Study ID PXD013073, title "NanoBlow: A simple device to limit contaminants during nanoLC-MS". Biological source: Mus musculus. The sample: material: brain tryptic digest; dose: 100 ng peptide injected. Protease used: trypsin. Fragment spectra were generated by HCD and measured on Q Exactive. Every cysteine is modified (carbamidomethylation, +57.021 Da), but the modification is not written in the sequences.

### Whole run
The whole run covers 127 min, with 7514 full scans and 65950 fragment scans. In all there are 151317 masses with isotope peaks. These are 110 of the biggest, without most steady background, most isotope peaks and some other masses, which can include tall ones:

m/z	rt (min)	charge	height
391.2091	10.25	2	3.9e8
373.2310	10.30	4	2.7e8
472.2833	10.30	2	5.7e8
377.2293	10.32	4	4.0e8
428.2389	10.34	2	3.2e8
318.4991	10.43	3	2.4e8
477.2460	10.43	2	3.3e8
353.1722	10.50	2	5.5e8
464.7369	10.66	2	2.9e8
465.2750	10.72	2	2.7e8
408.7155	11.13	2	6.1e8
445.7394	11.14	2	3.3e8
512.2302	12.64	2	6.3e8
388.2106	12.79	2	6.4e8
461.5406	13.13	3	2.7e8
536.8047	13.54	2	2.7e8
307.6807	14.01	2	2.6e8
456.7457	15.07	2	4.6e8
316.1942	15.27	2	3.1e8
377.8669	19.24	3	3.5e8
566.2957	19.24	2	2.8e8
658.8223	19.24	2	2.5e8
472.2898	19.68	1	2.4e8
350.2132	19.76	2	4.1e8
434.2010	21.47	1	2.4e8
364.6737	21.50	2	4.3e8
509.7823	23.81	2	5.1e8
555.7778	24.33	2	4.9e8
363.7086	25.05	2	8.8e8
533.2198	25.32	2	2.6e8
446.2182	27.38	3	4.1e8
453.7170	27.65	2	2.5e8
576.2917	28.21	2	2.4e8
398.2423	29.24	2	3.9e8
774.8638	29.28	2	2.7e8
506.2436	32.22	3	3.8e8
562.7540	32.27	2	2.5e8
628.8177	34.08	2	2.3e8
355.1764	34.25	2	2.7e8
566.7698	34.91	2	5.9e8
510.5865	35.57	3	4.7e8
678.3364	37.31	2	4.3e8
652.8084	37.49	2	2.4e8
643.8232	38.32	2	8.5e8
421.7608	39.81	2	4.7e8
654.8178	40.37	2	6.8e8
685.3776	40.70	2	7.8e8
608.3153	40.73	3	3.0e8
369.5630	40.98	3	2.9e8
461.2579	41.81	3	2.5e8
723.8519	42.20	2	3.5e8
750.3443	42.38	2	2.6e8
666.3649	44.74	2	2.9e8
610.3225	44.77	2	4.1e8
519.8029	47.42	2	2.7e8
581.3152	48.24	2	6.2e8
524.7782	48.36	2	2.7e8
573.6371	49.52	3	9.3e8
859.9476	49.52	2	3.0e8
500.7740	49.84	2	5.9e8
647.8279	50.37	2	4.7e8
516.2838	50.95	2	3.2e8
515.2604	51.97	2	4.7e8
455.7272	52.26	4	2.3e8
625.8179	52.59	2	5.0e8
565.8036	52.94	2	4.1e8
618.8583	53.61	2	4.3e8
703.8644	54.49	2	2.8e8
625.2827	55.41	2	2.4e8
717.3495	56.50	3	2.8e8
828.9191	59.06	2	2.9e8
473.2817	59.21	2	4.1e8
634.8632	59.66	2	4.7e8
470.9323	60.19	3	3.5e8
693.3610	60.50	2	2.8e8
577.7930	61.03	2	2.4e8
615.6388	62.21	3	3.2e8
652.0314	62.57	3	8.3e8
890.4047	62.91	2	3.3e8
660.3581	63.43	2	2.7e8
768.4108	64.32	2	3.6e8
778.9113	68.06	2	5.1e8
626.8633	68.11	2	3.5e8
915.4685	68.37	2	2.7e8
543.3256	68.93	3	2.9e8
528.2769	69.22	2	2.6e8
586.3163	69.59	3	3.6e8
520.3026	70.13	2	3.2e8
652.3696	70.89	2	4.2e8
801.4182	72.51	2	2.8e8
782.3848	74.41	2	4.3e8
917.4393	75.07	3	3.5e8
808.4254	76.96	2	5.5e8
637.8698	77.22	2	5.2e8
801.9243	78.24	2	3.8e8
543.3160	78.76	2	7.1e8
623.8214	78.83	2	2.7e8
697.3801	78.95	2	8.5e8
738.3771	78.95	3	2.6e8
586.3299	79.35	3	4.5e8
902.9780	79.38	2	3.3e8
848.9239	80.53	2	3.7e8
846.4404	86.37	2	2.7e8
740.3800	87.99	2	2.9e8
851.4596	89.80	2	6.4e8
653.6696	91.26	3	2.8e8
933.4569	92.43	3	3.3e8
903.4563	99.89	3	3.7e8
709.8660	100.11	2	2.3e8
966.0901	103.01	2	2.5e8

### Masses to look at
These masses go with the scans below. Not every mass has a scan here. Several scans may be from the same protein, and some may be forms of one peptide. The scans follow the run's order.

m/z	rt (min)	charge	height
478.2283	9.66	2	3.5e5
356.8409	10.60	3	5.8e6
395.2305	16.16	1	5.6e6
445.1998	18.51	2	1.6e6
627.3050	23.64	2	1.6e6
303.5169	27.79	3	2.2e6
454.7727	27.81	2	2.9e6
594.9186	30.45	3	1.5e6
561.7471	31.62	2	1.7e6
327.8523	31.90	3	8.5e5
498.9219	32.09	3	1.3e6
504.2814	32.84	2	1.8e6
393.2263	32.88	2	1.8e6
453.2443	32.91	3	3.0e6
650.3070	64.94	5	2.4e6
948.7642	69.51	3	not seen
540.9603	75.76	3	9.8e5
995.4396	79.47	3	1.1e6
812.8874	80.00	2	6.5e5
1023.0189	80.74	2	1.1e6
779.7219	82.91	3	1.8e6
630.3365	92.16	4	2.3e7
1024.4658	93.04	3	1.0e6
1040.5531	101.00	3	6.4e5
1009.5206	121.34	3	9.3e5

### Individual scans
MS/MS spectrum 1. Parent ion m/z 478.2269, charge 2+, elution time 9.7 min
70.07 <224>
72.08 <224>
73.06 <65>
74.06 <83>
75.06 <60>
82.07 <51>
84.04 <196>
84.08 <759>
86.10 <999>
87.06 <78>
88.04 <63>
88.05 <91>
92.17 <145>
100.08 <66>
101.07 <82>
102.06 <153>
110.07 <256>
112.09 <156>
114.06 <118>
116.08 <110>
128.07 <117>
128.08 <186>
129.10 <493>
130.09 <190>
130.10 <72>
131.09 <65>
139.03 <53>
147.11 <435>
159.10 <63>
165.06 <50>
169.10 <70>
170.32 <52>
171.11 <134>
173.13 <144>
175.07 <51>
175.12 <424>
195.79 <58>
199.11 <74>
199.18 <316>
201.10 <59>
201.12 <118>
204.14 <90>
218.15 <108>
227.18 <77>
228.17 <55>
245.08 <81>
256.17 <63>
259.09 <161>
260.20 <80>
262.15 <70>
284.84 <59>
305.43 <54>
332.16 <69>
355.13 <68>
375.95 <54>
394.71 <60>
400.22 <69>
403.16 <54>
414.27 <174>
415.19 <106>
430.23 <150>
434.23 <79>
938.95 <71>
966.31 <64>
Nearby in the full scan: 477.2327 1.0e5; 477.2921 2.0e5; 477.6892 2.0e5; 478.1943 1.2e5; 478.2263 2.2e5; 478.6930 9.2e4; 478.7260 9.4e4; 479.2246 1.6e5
Assignments: none
Call: none found

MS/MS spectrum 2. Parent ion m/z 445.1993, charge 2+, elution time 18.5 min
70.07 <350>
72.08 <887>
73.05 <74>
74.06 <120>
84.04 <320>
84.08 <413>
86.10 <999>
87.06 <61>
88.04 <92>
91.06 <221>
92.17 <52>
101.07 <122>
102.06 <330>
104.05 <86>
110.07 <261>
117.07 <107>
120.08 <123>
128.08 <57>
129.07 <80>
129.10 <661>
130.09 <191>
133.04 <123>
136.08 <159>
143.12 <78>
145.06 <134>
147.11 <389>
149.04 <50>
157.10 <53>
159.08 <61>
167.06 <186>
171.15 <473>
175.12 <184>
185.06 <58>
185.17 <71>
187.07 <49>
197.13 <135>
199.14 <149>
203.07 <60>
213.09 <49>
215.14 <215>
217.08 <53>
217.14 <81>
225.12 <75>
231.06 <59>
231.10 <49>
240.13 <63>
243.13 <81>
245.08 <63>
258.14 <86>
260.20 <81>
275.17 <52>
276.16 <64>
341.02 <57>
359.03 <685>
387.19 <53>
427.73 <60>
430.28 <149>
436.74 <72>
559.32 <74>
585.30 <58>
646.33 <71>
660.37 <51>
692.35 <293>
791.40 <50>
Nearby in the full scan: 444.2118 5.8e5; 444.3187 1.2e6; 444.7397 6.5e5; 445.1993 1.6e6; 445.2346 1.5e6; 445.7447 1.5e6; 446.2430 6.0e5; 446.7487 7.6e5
Assignments: [(147.11, "y1+"), (275.17, "y2+"), (585.30, "y4+"), (145.06, "b2+"), (129.10, "y1-H2O+"), (130.09, "y1-NH3+"), (258.14, "y2-NH3+"), (117.07, "a2+"), (84.04, "Imm-Q-NH3"), (84.08, "Imm-K-NH3"), (101.07, "Imm-Q"), (120.08, "Imm-F"), (133.04, "Imm-C(cam)"), (136.08, "Imm-Y")]
Call: SGCFYQK
Posterior probability: 0.90

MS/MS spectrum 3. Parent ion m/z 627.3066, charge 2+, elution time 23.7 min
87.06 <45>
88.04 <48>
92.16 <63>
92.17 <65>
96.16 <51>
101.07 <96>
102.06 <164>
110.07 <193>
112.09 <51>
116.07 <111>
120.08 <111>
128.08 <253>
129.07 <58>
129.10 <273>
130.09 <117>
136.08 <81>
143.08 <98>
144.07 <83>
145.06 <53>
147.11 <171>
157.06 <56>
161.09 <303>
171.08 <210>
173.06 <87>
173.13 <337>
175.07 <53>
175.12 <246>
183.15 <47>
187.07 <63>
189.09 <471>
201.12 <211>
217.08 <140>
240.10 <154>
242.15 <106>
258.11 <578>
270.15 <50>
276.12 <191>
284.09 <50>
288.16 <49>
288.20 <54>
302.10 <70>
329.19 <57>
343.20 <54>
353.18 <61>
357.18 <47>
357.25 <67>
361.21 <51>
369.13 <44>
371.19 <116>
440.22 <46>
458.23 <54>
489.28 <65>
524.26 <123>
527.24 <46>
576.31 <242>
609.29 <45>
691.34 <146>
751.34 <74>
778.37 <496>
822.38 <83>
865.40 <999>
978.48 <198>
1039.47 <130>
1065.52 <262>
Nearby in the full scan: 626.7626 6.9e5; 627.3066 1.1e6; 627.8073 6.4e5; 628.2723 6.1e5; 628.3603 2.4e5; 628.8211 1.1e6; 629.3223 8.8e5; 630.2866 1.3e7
Assignments: [(175.12, "y1+"), (288.20, "y2+"), (489.28, "y4+"), (576.31, "y5+"), (691.34, "y6+"), (778.37, "y7+"), (865.40, "y8+"), (978.48, "y9+"), (1065.52, "y10+"), (189.09, "b2+"), (276.12, "b3+"), (524.26, "y10-H2O++"), (171.08, "b2-H2O+"), (258.11, "b3-H2O+"), (371.19, "b4-H2O+"), (458.23, "b5-H2O+"), (161.09, "a2+"), (157.06, "internal-SS-H2O"), (173.13, "internal-SL-CO"), (175.07, "internal-SS"), (201.12, "internal-SL"), (270.15, "internal-SSL-H2O"), (288.16, "internal-SSL"), (87.06, "Imm-N"), (88.04, "Imm-D"), (112.09, "Imm-R-NH3")]
Call: TSSLSSDSSNLR
Posterior probability: 0.99

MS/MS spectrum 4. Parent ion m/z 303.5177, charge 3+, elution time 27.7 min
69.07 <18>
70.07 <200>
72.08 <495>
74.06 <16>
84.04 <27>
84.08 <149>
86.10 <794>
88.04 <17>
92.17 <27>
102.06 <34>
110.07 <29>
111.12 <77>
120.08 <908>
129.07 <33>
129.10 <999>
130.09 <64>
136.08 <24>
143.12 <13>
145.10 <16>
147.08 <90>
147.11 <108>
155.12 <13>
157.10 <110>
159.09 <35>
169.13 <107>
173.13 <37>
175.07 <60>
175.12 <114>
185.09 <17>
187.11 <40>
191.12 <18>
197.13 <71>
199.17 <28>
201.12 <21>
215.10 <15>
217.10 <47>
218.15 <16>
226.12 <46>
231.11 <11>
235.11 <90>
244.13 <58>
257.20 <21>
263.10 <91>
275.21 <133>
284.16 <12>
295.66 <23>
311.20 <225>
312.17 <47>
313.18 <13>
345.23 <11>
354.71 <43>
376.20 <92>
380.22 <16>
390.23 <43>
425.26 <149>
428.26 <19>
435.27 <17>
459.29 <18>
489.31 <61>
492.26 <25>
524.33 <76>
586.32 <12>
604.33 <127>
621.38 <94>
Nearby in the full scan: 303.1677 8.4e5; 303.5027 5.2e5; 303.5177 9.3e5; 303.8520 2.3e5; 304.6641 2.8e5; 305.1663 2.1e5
Assignments: [(175.12, "y1+"), (425.26, "y3+"), (524.33, "y4+"), (621.38, "y5+"), (311.20, "y5++"), (354.71, "y6++"), (201.12, "b2+"), (173.13, "a2+"), (284.16, "internal-SPV"), (70.07, "Imm-P"), (72.08, "Imm-V"), (86.10, "Imm-L/I"), (110.07, "Imm-H")]
Call: LSSPVLHR
Posterior probability: 0.99

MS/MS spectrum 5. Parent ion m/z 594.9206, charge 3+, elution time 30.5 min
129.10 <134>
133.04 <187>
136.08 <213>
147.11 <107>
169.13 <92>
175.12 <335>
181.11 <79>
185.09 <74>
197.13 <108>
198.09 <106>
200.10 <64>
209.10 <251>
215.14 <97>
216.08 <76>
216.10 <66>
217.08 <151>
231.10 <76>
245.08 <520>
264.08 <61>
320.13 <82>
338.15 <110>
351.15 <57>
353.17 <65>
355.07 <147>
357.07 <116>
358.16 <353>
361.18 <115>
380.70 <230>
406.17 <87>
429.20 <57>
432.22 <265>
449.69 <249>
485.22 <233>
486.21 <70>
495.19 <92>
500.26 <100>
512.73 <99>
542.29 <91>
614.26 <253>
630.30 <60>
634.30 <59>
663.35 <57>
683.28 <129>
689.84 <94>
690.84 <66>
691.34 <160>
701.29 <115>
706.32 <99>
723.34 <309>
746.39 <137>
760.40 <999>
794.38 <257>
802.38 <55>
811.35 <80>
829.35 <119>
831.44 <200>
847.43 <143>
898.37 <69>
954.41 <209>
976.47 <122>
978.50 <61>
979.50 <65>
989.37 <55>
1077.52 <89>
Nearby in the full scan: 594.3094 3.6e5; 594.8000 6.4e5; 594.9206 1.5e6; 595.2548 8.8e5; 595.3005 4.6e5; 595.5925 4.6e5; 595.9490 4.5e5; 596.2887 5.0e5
Assignments: [(175.12, "y1+"), (361.18, "y3+"), (432.22, "y4+"), (723.34, "y6+"), (794.38, "y7+"), (954.41, "y8+"), (209.10, "b2+"), (338.15, "b3+"), (485.22, "b4+"), (614.26, "b5+"), (701.29, "b6+"), (351.15, "b6++"), (829.35, "b7+"), (989.37, "b8+"), (495.19, "b8++"), (706.32, "y6-NH3+"), (353.17, "y6-H2O++"), (320.13, "b3-H2O+"), (683.28, "b6-H2O+"), (811.35, "b7-H2O+"), (406.17, "b7-H2O++"), (181.11, "a2+"), (133.04, "Imm-C(cam)"), (136.08, "Imm-Y")]
Call: HAEFESQCAQYAADR
Posterior probability: 0.99

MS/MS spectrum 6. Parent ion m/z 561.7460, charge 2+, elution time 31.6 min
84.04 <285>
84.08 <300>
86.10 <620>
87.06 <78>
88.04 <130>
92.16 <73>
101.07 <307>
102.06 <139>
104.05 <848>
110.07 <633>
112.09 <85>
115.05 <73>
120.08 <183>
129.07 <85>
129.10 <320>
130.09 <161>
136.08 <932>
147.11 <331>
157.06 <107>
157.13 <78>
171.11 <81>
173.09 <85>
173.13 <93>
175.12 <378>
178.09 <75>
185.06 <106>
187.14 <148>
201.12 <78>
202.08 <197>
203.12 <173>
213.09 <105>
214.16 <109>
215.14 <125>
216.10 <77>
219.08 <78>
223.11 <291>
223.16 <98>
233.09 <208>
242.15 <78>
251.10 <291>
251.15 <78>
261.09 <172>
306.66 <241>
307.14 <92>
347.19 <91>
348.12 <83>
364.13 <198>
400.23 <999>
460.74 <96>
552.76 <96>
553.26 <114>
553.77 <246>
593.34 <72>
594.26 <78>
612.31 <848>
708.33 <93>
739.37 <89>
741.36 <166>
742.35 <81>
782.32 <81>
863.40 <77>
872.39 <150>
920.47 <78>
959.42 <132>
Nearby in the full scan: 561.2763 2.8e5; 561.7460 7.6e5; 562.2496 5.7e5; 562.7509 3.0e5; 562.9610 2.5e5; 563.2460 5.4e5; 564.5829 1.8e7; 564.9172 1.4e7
Assignments: [(175.12, "y1+"), (400.23, "y4+"), (612.31, "y6+"), (306.66, "y6++"), (741.36, "y7+"), (872.39, "y8+"), (959.42, "y9+"), (251.10, "b2+"), (233.09, "b2-H2O+"), (364.13, "b3-H2O+"), (223.11, "a2+"), (101.07, "internal-AG-CO"), (129.07, "internal-AG"), (213.09, "internal-PD"), (219.08, "internal-SM"), (261.09, "internal-ME"), (348.12, "internal-SME"), (84.04, "Imm-E-H2O"), (88.04, "Imm-D"), (102.06, "Imm-E"), (104.05, "Imm-M"), (112.09, "Imm-R-NH3"), (136.08, "Imm-Y")]
Call: YSMEPDPAGR
Posterior probability: 0.99

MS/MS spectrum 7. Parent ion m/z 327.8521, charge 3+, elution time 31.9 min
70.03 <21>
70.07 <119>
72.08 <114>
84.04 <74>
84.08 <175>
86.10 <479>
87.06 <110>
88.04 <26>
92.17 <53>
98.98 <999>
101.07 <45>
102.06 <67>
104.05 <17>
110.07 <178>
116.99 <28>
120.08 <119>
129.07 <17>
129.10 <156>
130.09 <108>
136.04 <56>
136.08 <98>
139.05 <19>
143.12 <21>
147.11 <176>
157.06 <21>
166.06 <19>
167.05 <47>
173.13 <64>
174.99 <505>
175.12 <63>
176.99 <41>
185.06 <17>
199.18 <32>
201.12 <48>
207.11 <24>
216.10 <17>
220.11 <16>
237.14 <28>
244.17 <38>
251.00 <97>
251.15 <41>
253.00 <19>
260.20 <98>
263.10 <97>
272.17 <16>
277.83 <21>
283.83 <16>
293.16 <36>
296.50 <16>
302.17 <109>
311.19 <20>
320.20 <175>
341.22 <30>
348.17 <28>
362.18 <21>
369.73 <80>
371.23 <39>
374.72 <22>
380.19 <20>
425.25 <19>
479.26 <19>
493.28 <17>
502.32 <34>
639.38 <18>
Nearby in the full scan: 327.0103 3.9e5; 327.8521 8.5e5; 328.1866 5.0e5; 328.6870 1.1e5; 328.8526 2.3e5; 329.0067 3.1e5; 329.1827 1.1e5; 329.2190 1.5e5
Assignments: [(147.11, "y1+"), (260.20, "y2+"), (502.32, "y4+"), (639.38, "y5+"), (320.20, "y5++"), (369.73, "y6++"), (129.10, "y1-H2O+"), (130.09, "y1-NH3+"), (371.23, "y3-H2O+"), (311.19, "y5-H2O++"), (425.25, "y7-H2O++"), (87.06, "a1+"), (216.10, "a2+"), (362.18, "internal-HLE-H2O"), (380.19, "internal-HLE"), (479.26, "internal-EVHL"), (493.28, "internal-HLEI"), (72.08, "Imm-V"), (84.04, "Imm-E-H2O"), (84.08, "Imm-K-NH3"), (86.10, "Imm-L/I"), (102.06, "Imm-E"), (110.07, "Imm-H")]
Call: NEVHLEIK
Posterior probability: 0.99

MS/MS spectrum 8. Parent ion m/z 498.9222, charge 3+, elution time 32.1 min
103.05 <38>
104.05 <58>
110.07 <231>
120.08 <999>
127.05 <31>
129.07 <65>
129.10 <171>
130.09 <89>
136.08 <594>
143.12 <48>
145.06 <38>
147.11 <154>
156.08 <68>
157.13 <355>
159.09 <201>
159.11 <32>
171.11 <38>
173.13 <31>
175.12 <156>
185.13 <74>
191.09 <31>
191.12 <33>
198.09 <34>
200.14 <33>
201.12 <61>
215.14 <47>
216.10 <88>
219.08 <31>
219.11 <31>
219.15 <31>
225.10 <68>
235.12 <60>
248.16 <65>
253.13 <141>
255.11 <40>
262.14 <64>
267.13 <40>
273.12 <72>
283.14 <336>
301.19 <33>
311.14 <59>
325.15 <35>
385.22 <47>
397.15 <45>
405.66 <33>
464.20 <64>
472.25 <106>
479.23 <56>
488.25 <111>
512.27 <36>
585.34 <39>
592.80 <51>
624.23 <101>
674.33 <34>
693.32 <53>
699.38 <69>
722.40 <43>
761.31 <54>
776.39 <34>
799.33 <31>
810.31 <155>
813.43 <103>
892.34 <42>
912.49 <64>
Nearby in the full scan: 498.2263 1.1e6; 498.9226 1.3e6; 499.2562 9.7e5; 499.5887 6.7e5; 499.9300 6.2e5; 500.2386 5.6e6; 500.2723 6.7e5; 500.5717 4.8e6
Assignments: [(147.11, "y1+"), (248.16, "y2+"), (385.22, "y3+"), (472.25, "y4+"), (585.34, "y5+"), (699.38, "y6+"), (813.43, "y7+"), (912.49, "y8+"), (592.80, "y11++"), (674.33, "y12++"), (311.14, "b2+"), (129.10, "y1-H2O+"), (130.09, "y1-NH3+"), (512.27, "y9-NH3++"), (283.14, "a2+"), (127.05, "internal-GS-H2O"), (145.06, "internal-GS"), (173.13, "internal-IS-CO"), (198.09, "internal-SQ-H2O"), (201.12, "internal-IS"), (216.10, "internal-SQ"), (225.10, "internal-SH"), (255.11, "internal-GSQ-H2O"), (273.12, "internal-GSQ"), (110.07, "Imm-H"), (120.08, "Imm-F"), (136.08, "Imm-Y")]
Call: FYGSQVNNISHTK
Posterior probability: 0.99

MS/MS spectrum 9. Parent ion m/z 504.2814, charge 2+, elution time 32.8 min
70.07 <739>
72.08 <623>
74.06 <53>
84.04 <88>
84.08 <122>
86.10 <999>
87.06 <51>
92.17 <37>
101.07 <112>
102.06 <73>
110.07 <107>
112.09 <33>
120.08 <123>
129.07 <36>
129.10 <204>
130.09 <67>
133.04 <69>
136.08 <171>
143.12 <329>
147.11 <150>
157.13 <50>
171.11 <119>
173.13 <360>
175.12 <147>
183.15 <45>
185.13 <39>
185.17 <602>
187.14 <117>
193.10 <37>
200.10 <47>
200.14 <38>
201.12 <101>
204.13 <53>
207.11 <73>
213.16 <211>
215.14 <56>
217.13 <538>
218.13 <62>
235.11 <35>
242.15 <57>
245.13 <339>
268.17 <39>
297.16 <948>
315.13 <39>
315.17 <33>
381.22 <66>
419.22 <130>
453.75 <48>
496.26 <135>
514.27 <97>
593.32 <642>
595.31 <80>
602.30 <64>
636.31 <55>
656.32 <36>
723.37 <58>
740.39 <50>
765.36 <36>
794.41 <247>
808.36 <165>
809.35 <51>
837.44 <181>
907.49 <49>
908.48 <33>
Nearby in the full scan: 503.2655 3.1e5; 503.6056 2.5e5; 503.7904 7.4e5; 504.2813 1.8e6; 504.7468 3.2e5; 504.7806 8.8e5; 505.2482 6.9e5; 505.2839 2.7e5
Assignments: [(175.12, "y1+"), (496.26, "y4+"), (593.32, "y5+"), (297.16, "y5++"), (740.39, "y6+"), (837.44, "y7+"), (419.22, "y7++"), (171.11, "b2+"), (268.17, "b3+"), (143.12, "a2+"), (217.13, "internal-PF-CO"), (245.13, "internal-PF"), (70.07, "Imm-P"), (72.08, "Imm-V"), (110.07, "Imm-H"), (112.09, "Imm-R-NH3"), (120.08, "Imm-F")]
Call: AVPFPPSHR
Posterior probability: 0.98

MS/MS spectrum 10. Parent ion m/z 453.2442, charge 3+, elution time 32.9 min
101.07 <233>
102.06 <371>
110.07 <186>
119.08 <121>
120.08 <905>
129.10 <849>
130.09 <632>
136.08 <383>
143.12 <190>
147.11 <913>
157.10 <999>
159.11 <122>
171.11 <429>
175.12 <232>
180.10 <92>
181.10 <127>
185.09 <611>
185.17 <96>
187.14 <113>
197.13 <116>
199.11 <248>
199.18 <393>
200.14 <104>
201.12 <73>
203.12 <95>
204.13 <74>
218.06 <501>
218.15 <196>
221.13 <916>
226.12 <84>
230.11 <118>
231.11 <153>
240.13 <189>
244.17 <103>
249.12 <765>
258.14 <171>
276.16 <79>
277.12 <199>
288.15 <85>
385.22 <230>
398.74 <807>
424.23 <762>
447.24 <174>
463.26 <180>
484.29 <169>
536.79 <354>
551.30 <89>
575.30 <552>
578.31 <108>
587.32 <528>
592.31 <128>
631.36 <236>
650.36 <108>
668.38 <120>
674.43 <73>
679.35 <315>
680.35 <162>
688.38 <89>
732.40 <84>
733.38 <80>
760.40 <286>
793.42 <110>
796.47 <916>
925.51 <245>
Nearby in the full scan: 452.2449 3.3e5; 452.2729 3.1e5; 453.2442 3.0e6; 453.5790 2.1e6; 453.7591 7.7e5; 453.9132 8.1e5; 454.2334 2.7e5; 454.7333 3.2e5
Assignments: [(147.11, "y1+"), (218.15, "y2+"), (159.11, "y3++"), (796.47, "y7+"), (398.74, "y7++"), (925.51, "y8+"), (463.26, "y8++"), (536.79, "y9++"), (587.32, "y10++"), (424.23, "y11+++"), (185.09, "b2+"), (129.10, "y1-H2O+"), (130.09, "y1-NH3+"), (200.14, "y2-H2O+"), (201.12, "y2-NH3+"), (578.31, "y10-H2O++"), (157.10, "a2+"), (258.14, "a3+"), (447.24, "prec-H2O+++"), (143.12, "internal-VA-CO"), (171.11, "internal-VA"), (181.10, "internal-PT-H2O"), (197.13, "internal-PV"), (199.11, "internal-PT"), (221.13, "internal-TF-CO"), (231.11, "internal-TF-H2O"), (249.12, "internal-TF"), (277.12, "internal-FE"), (650.36, "internal-PERPVA"), (102.06, "Imm-E"), (120.08, "Imm-F")]
Call: SPTFEPERPVAK
Posterior probability: 0.99

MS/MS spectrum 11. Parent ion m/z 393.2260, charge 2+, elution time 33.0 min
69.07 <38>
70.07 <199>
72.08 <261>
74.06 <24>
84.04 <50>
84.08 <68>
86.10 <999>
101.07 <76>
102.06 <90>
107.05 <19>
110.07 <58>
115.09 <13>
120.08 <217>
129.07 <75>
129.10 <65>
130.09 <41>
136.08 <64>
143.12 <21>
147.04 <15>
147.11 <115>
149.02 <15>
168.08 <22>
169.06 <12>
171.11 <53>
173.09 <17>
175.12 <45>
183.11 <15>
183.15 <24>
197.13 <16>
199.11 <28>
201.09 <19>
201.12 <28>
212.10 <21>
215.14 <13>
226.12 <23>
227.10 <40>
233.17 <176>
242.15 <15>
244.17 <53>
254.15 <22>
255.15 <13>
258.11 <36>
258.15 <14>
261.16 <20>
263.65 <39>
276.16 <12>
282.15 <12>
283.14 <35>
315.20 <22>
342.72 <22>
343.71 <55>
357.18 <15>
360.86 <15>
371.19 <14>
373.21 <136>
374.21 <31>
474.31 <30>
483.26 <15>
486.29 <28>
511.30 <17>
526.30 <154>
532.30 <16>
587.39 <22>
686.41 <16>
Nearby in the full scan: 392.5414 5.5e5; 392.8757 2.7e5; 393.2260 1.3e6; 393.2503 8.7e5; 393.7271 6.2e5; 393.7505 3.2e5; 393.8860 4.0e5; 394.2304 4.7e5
Assignments: [(147.11, "y1+"), (276.16, "y2+"), (373.21, "y3+"), (486.29, "y4+"), (129.10, "y1-H2O+"), (130.09, "y1-NH3+"), (258.15, "y2-H2O+"), (169.06, "b2-H2O+"), (282.15, "b3-H2O+"), (102.06, "a1+"), (143.12, "internal-GI-CO"), (171.11, "internal-GI"), (199.11, "internal-PE-CO"), (227.10, "internal-PE"), (70.07, "Imm-P"), (84.04, "Imm-E-H2O"), (84.08, "Imm-K-NH3"), (86.10, "Imm-L/I")]
Call: EGILPEK
Posterior probability: 0.70
Next best: AVEIPEK [0.25]
Different peptides fit this precursor.

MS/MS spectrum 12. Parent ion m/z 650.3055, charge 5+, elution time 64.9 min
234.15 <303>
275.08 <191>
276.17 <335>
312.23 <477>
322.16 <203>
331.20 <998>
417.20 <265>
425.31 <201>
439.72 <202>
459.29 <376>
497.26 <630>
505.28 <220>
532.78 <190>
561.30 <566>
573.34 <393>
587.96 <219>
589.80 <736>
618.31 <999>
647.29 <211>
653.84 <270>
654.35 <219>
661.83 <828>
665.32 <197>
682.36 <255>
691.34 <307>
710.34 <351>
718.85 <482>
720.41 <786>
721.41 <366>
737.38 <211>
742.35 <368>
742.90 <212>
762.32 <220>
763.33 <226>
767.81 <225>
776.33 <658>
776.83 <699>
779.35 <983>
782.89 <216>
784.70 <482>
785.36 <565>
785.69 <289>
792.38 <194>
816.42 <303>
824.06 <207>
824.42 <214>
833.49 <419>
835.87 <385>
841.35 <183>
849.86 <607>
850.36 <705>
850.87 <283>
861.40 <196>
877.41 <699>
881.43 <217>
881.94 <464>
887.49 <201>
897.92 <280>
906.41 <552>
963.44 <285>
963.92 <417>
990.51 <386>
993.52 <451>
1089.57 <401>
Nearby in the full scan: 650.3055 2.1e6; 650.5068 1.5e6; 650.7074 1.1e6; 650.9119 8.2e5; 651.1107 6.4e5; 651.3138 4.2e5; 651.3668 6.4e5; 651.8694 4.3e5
Assignments: [(234.15, "y2+"), (331.20, "y3+"), (459.29, "y4+"), (573.34, "y5+"), (720.41, "y6+"), (833.49, "y7+"), (993.52, "y8+"), (497.26, "y8++"), (532.78, "y9++"), (561.30, "y10++"), (589.80, "y11++"), (618.31, "y12++"), (661.83, "y13++"), (718.85, "y14++"), (276.17, "b2+"), (505.28, "b4+"), (665.32, "b5+"), (779.35, "b6+"), (439.72, "b7++"), (776.33, "b12++"), (849.86, "b13++"), (906.41, "b14++"), (963.44, "b15++"), (710.34, "y14-NH3++"), (647.29, "b5-H2O+"), (762.32, "b6-NH3+"), (861.40, "b7-NH3+"), (767.81, "b12-NH3++"), (841.35, "b13-NH3++"), (275.08, "internal-CN"), (776.83, "b12++ iso1"), (850.36, "b13++ iso1")]
Call: KFTQCNVEEYHDFLNSGGGACLFNKPSK
Posterior probability: 0.99

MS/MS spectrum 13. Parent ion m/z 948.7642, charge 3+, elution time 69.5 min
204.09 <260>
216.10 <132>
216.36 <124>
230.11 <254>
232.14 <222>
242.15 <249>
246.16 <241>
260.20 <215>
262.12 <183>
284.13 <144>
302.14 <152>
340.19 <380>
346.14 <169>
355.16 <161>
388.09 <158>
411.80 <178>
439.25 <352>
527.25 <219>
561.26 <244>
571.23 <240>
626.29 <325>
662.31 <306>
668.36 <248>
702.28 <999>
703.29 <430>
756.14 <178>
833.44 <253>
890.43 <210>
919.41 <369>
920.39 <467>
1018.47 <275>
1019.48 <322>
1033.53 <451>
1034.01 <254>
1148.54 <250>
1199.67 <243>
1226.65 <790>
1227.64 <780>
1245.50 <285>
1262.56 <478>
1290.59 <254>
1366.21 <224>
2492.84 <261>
Assignments: [(232.14, "y2+"), (561.26, "y5+"), (662.31, "y6+"), (919.41, "y8+"), (1018.47, "y9+"), (1262.56, "y11+"), (242.15, "b2+")]
Call: LQSDSSSSTQVFESVDEVEQTEAEGR
Posterior probability: 0.90

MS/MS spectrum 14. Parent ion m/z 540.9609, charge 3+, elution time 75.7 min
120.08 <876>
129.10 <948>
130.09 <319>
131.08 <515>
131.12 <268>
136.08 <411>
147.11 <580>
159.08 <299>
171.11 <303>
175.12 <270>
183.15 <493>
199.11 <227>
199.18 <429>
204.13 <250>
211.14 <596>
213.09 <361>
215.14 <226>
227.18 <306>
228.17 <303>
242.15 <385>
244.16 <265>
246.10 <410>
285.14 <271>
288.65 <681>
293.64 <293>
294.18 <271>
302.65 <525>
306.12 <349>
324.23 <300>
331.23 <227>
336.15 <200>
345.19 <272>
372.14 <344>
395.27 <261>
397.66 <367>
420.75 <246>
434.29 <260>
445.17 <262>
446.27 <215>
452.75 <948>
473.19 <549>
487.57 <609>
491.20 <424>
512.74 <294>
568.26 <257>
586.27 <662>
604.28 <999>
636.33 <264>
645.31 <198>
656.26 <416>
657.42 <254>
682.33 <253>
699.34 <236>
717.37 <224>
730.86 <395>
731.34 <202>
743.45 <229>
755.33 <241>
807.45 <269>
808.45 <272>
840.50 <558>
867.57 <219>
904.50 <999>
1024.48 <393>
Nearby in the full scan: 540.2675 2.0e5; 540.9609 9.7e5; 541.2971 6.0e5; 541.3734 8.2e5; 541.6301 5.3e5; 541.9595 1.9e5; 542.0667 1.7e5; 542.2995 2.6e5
Assignments: [(147.11, "y1+"), (446.27, "y3+"), (807.45, "y6+"), (904.50, "y7+"), (452.75, "y7++"), (491.20, "b4+"), (246.10, "b4++"), (604.28, "b5+"), (302.65, "b5++"), (717.37, "b6+"), (129.10, "y1-H2O+"), (130.09, "y1-NH3+"), (288.65, "y4-NH3++"), (345.19, "y5-NH3++"), (743.45, "y6-CH4SO+"), (840.50, "y7-CH4SO+"), (420.75, "y7-CH4SO++"), (372.14, "b3-H2O+"), (473.19, "b4-H2O+"), (586.27, "b5-H2O+"), (293.64, "b5-H2O++"), (324.23, "internal-LIP"), (808.45, "y6+ iso1")]
Call: HDHTLIPTIM[Oxidation]WLK
Posterior probability: 0.99

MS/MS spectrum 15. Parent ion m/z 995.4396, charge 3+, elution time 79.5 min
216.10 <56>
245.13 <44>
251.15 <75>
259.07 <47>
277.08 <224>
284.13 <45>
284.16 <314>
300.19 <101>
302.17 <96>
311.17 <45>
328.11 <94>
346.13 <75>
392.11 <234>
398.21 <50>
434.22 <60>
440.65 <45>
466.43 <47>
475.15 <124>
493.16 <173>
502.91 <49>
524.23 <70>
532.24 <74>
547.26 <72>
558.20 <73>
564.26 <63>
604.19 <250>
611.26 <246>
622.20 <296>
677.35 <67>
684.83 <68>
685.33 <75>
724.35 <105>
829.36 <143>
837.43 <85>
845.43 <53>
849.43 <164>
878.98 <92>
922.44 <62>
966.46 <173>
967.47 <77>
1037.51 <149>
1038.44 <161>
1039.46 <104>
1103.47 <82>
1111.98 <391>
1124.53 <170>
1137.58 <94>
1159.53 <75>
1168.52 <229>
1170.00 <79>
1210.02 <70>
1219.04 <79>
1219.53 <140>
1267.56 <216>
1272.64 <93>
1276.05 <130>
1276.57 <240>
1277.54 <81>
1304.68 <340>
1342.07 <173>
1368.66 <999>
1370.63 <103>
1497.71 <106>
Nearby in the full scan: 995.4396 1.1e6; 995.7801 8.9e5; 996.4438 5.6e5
Assignments: [(434.22, "y3+"), (829.36, "y6+"), (1038.44, "y17++"), (1111.98, "y18++"), (1168.52, "y19++"), (1219.04, "y20++"), (1276.57, "y21++"), (1342.07, "y22++"), (302.17, "b3+"), (1124.53, "b10+"), (1276.05, "b22++"), (1103.47, "y18-NH3++"), (1159.53, "y19-H2O++"), (1210.02, "y20-H2O++"), (284.16, "b3-H2O+"), (1219.53, "y20++ iso1")]
Call: STLMN[Deamidated]TLFNTTFETEEASHHEECVR
Posterior probability: 0.70
Next best: STLMNTLFNTTFETEEASHHEECVR picked at isotope +1 [0.05]
Deamidation and a 13C precursor both add about 1 Da.

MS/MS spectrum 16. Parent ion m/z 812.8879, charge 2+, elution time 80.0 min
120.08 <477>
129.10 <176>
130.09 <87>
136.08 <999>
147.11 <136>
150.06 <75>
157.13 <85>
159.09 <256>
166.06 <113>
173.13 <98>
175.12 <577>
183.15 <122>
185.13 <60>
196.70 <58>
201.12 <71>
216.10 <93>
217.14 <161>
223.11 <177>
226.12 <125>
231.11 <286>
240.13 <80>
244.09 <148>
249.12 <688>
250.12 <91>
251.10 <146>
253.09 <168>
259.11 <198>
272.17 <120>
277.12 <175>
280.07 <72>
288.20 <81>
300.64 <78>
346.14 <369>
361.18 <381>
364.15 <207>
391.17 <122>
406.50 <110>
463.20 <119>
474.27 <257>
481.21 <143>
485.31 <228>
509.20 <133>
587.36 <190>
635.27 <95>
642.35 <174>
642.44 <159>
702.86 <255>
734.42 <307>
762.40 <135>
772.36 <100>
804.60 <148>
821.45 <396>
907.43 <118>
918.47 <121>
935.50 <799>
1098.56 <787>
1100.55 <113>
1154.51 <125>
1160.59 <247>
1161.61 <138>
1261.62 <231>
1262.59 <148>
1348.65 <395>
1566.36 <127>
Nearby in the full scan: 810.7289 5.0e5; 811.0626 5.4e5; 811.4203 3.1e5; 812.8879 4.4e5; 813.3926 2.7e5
Assignments: [(175.12, "y1+"), (361.18, "y3+"), (474.27, "y4+"), (587.36, "y5+"), (734.42, "y6+"), (821.45, "y7+"), (935.50, "y8+"), (1098.56, "y9+"), (1261.62, "y10+"), (1348.65, "y11+"), (277.12, "b2+"), (364.15, "b3+"), (918.47, "y8-NH3+"), (259.11, "b2-H2O+"), (346.14, "b3-H2O+"), (509.20, "b4-H2O+"), (249.12, "a2+"), (157.13, "internal-IA-CO"), (185.13, "internal-IA"), (223.11, "internal-SY-CO"), (251.10, "internal-SY"), (120.08, "Imm-F"), (136.08, "Imm-Y")]
Call: EFSYYNSFLIADR
Posterior probability: 0.99

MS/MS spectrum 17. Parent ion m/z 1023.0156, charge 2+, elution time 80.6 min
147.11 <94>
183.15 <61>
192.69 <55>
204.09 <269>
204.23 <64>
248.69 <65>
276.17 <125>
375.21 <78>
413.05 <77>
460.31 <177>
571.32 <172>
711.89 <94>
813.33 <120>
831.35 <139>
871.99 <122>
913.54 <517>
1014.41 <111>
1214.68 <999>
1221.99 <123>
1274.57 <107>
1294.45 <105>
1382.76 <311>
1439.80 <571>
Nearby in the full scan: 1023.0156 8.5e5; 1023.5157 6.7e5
Assignments: [(147.11, "y1+"), (460.31, "y4+"), (913.54, "y8+"), (1214.68, "y11+"), (1382.76, "y13+"), (1439.80, "y14+"), (831.35, "b10+"), (711.89, "y14-NH3++"), (813.33, "b10-H2O+")]
Call: GSSTGSEGPAPGFPENLSLLK
Posterior probability: 0.90

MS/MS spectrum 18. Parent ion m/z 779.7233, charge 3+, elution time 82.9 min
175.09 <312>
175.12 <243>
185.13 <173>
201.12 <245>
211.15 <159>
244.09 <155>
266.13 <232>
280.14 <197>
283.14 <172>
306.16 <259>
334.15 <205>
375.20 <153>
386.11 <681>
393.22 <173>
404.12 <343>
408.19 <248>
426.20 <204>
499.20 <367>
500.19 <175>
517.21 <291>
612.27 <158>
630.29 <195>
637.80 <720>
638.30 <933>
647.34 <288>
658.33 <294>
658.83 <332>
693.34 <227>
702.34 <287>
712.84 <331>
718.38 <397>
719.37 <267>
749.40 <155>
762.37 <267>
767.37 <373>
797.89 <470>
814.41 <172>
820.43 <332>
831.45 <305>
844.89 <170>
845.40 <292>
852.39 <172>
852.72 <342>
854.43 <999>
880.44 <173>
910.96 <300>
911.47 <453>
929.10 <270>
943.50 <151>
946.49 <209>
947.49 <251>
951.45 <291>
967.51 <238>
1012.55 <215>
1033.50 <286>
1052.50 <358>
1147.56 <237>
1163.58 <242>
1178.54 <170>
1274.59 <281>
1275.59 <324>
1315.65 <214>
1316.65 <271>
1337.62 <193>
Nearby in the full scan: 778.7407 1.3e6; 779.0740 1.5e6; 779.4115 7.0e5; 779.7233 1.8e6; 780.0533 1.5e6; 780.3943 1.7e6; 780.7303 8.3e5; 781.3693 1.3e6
Assignments: none
Call: none found

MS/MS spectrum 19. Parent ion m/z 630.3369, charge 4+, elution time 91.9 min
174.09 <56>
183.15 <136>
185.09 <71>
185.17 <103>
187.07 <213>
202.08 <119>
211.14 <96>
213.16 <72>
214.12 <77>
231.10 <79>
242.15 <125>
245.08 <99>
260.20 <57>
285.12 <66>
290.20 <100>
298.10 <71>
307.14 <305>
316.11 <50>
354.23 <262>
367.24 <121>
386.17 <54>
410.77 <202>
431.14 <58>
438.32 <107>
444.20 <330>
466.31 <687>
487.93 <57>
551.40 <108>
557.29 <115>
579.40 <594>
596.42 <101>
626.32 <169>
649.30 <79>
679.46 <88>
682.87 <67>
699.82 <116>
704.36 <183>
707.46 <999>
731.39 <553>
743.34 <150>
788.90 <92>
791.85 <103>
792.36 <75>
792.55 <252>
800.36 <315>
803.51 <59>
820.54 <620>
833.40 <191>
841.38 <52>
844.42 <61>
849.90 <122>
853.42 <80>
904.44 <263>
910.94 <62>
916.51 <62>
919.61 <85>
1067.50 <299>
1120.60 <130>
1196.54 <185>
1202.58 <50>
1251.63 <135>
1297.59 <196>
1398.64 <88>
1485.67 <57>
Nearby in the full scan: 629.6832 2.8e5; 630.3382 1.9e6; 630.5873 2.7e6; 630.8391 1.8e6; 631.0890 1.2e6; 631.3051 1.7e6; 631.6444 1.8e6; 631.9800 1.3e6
Assignments: [(307.14, "y2+"), (444.20, "y3+"), (557.29, "y4+"), (704.36, "y5+"), (833.40, "y6+"), (904.44, "y7+"), (1067.50, "y8+"), (1196.54, "y9+"), (1297.59, "y10+"), (649.30, "y10++"), (1398.64, "y11+"), (699.82, "y11++"), (1485.67, "y12+"), (743.34, "y12++"), (800.36, "y13++"), (849.90, "y14++"), (367.24, "b3+"), (466.31, "b4+"), (579.40, "b5+"), (290.20, "b5++"), (707.46, "b6+"), (354.23, "b6++"), (820.54, "b7+"), (410.77, "b7++"), (919.61, "b8+"), (791.85, "y13-NH3++"), (841.38, "y14-NH3++"), (803.51, "b7-NH3+"), (438.32, "a4+"), (551.40, "a5+"), (679.46, "a6+"), (792.55, "a7+"), (174.09, "internal-NS-CO"), (183.15, "internal-PL-CO"), (185.17, "internal-LV-CO"), (202.08, "internal-NS"), (211.14, "internal-PL"), (213.16, "internal-LV"), (214.12, "internal-VN"), (231.10, "internal-TE"), (242.15, "internal-LQ"), (298.10, "internal-HC")]
Call: RPLVLQLVNSTTEYAEFLHCK
Posterior probability: 0.99
Probably co-isolated: ADEDPIMGFHQMFLLK [z=3] - b2+ 187.07, y2+ 260.20, b3+ 316.11, b4+ 431.14, y7+ 916.51, y9+ 1120.60

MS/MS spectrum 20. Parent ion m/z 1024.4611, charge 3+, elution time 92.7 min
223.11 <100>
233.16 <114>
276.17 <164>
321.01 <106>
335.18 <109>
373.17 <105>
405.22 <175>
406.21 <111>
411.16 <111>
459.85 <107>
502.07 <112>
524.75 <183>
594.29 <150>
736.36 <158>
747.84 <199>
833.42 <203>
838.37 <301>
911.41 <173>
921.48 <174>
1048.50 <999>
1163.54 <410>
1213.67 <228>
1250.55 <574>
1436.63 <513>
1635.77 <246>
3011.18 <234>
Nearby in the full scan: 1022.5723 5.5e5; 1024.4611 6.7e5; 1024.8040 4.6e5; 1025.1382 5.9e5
Assignments: [(594.29, "y5+"), (838.37, "y7+"), (1048.50, "y9+"), (524.75, "y9++"), (1163.54, "y10+"), (1250.55, "y11+"), (1436.63, "y12+"), (276.17, "b2+"), (405.22, "b3+"), (833.42, "b7+"), (1635.77, "b14+"), (911.41, "b15++"), (373.17, "y3-NH3+")]
Call: FKEPPAYGPM[Oxidation]CDILWSDPLEDFGNEK
Posterior probability: 0.90

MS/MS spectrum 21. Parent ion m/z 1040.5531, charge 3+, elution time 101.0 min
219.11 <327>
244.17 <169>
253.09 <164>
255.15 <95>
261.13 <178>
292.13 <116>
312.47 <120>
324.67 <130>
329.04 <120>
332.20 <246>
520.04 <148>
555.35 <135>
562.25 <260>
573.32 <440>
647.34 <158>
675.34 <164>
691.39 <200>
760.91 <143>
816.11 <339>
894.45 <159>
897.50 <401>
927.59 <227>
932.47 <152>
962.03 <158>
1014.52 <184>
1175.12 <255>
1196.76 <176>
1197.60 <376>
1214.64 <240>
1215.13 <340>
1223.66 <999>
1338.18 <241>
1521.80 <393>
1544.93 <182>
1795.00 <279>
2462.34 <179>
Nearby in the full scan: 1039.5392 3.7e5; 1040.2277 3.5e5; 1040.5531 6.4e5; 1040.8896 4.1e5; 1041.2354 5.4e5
Assignments: [(573.32, "y5+"), (927.59, "y8+"), (1196.76, "y11+"), (897.50, "y16++"), (962.03, "y17++"), (1215.13, "y21++"), (1338.18, "y23++"), (219.11, "b2+"), (332.20, "b3+"), (691.39, "b6+"), (1197.60, "b10+")]
Call: AFLLM[Oxidation]VSQYQQ[Deamidated]PQENEVAVLLKPISEK
Posterior probability: 0.55
Next best: AFLLM[Oxidation]VSQYQ[Deamidated]QPQENEVAVLLKPISEK [0.10]; AFLLM[Oxidation]VSQ[Deamidated]YQQPQENEVAVLLKPISEK [0.10]; AFLLM[Oxidation]VSQYQQPQEN[Deamidated]EVAVLLKPISEK [0.05]
The doubt is over which residue is modified.

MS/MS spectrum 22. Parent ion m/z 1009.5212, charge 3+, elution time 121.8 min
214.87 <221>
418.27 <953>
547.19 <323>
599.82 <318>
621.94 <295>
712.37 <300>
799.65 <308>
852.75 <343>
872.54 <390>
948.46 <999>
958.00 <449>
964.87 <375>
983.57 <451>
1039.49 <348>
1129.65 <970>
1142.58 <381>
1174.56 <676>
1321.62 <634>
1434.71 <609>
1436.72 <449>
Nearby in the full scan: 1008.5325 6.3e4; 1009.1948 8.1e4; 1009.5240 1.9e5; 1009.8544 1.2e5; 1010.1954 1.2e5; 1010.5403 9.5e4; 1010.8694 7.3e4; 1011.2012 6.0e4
Assignments: none
Call: unknown

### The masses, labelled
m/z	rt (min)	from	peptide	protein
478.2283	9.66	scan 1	no label	-
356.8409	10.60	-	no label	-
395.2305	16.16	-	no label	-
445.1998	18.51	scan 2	SGCFYQK	Mobp
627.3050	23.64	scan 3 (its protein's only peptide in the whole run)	TSSLSSDSSNLR	Dbndd2 (rests on one peptide)
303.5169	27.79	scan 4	LSSPVLHR	Dbn1
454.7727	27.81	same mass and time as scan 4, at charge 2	LSSPVLHR	Dbn1
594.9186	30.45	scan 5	HAEFESQCAQYAADR	Nbea
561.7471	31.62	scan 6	YSMEPDPAGR	Gabbr2
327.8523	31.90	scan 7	NEVHLEIK	Nrcam
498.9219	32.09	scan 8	FYGSQVNNISHTK	Wasl
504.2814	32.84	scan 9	AVPFPPSHR	Ppp3ca
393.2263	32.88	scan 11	EGILPEK (uncertain)	Ensa, if the peptide is right
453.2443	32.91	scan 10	SPTFEPERPVAK	Scrn3
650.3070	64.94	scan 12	KFTQCNVEEYHDFLNSGGGACLFNKPSK	Adam22
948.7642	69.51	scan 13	LQSDSSSSTQVFESVDEVEQTEAEGR	Sgsm1
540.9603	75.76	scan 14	HDHTLIPTIM[Oxidation]WLK	Nrcam
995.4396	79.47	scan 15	STLMN[Deamidated]TLFNTTFETEEASHHEECVR (uncertain)	Septin8, if the peptide is right
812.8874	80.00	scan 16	EFSYYNSFLIADR	Scrn3
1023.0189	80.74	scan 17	GSSTGSEGPAPGFPENLSLLK	Ado
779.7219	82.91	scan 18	no label	-
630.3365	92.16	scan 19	RPLVLQLVNSTTEYAEFLHCK	Dnm1
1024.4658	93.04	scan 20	FKEPPAYGPM[Oxidation]CDILWSDPLEDFGNEK	Ppp3ca
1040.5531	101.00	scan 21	AFLLM[Oxidation]VSQYQQ[Deamidated]PQENEVAVLLKPISEK (uncertain)	Cap2, if the peptide is right
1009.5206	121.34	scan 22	no label	-

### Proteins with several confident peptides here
- Scans 7 and 14: 2 peptides of Neuronal cell adhesion molecule (Nrcam, Q810U4). These scans cover residues 530-537 and 565-577 of its 1256 residues.
- Scans 9 and 20: 2 peptides of Protein phosphatase 3 catalytic subunit alpha (Ppp3ca, P63328). These scans cover residues 20-28 and 218-243 of its 521 residues.
- Scans 10 and 16: 2 peptides of Secernin-3 (Scrn3, Q3TMH2). These scans cover residues 148-160 and 324-335 of its 418 residues.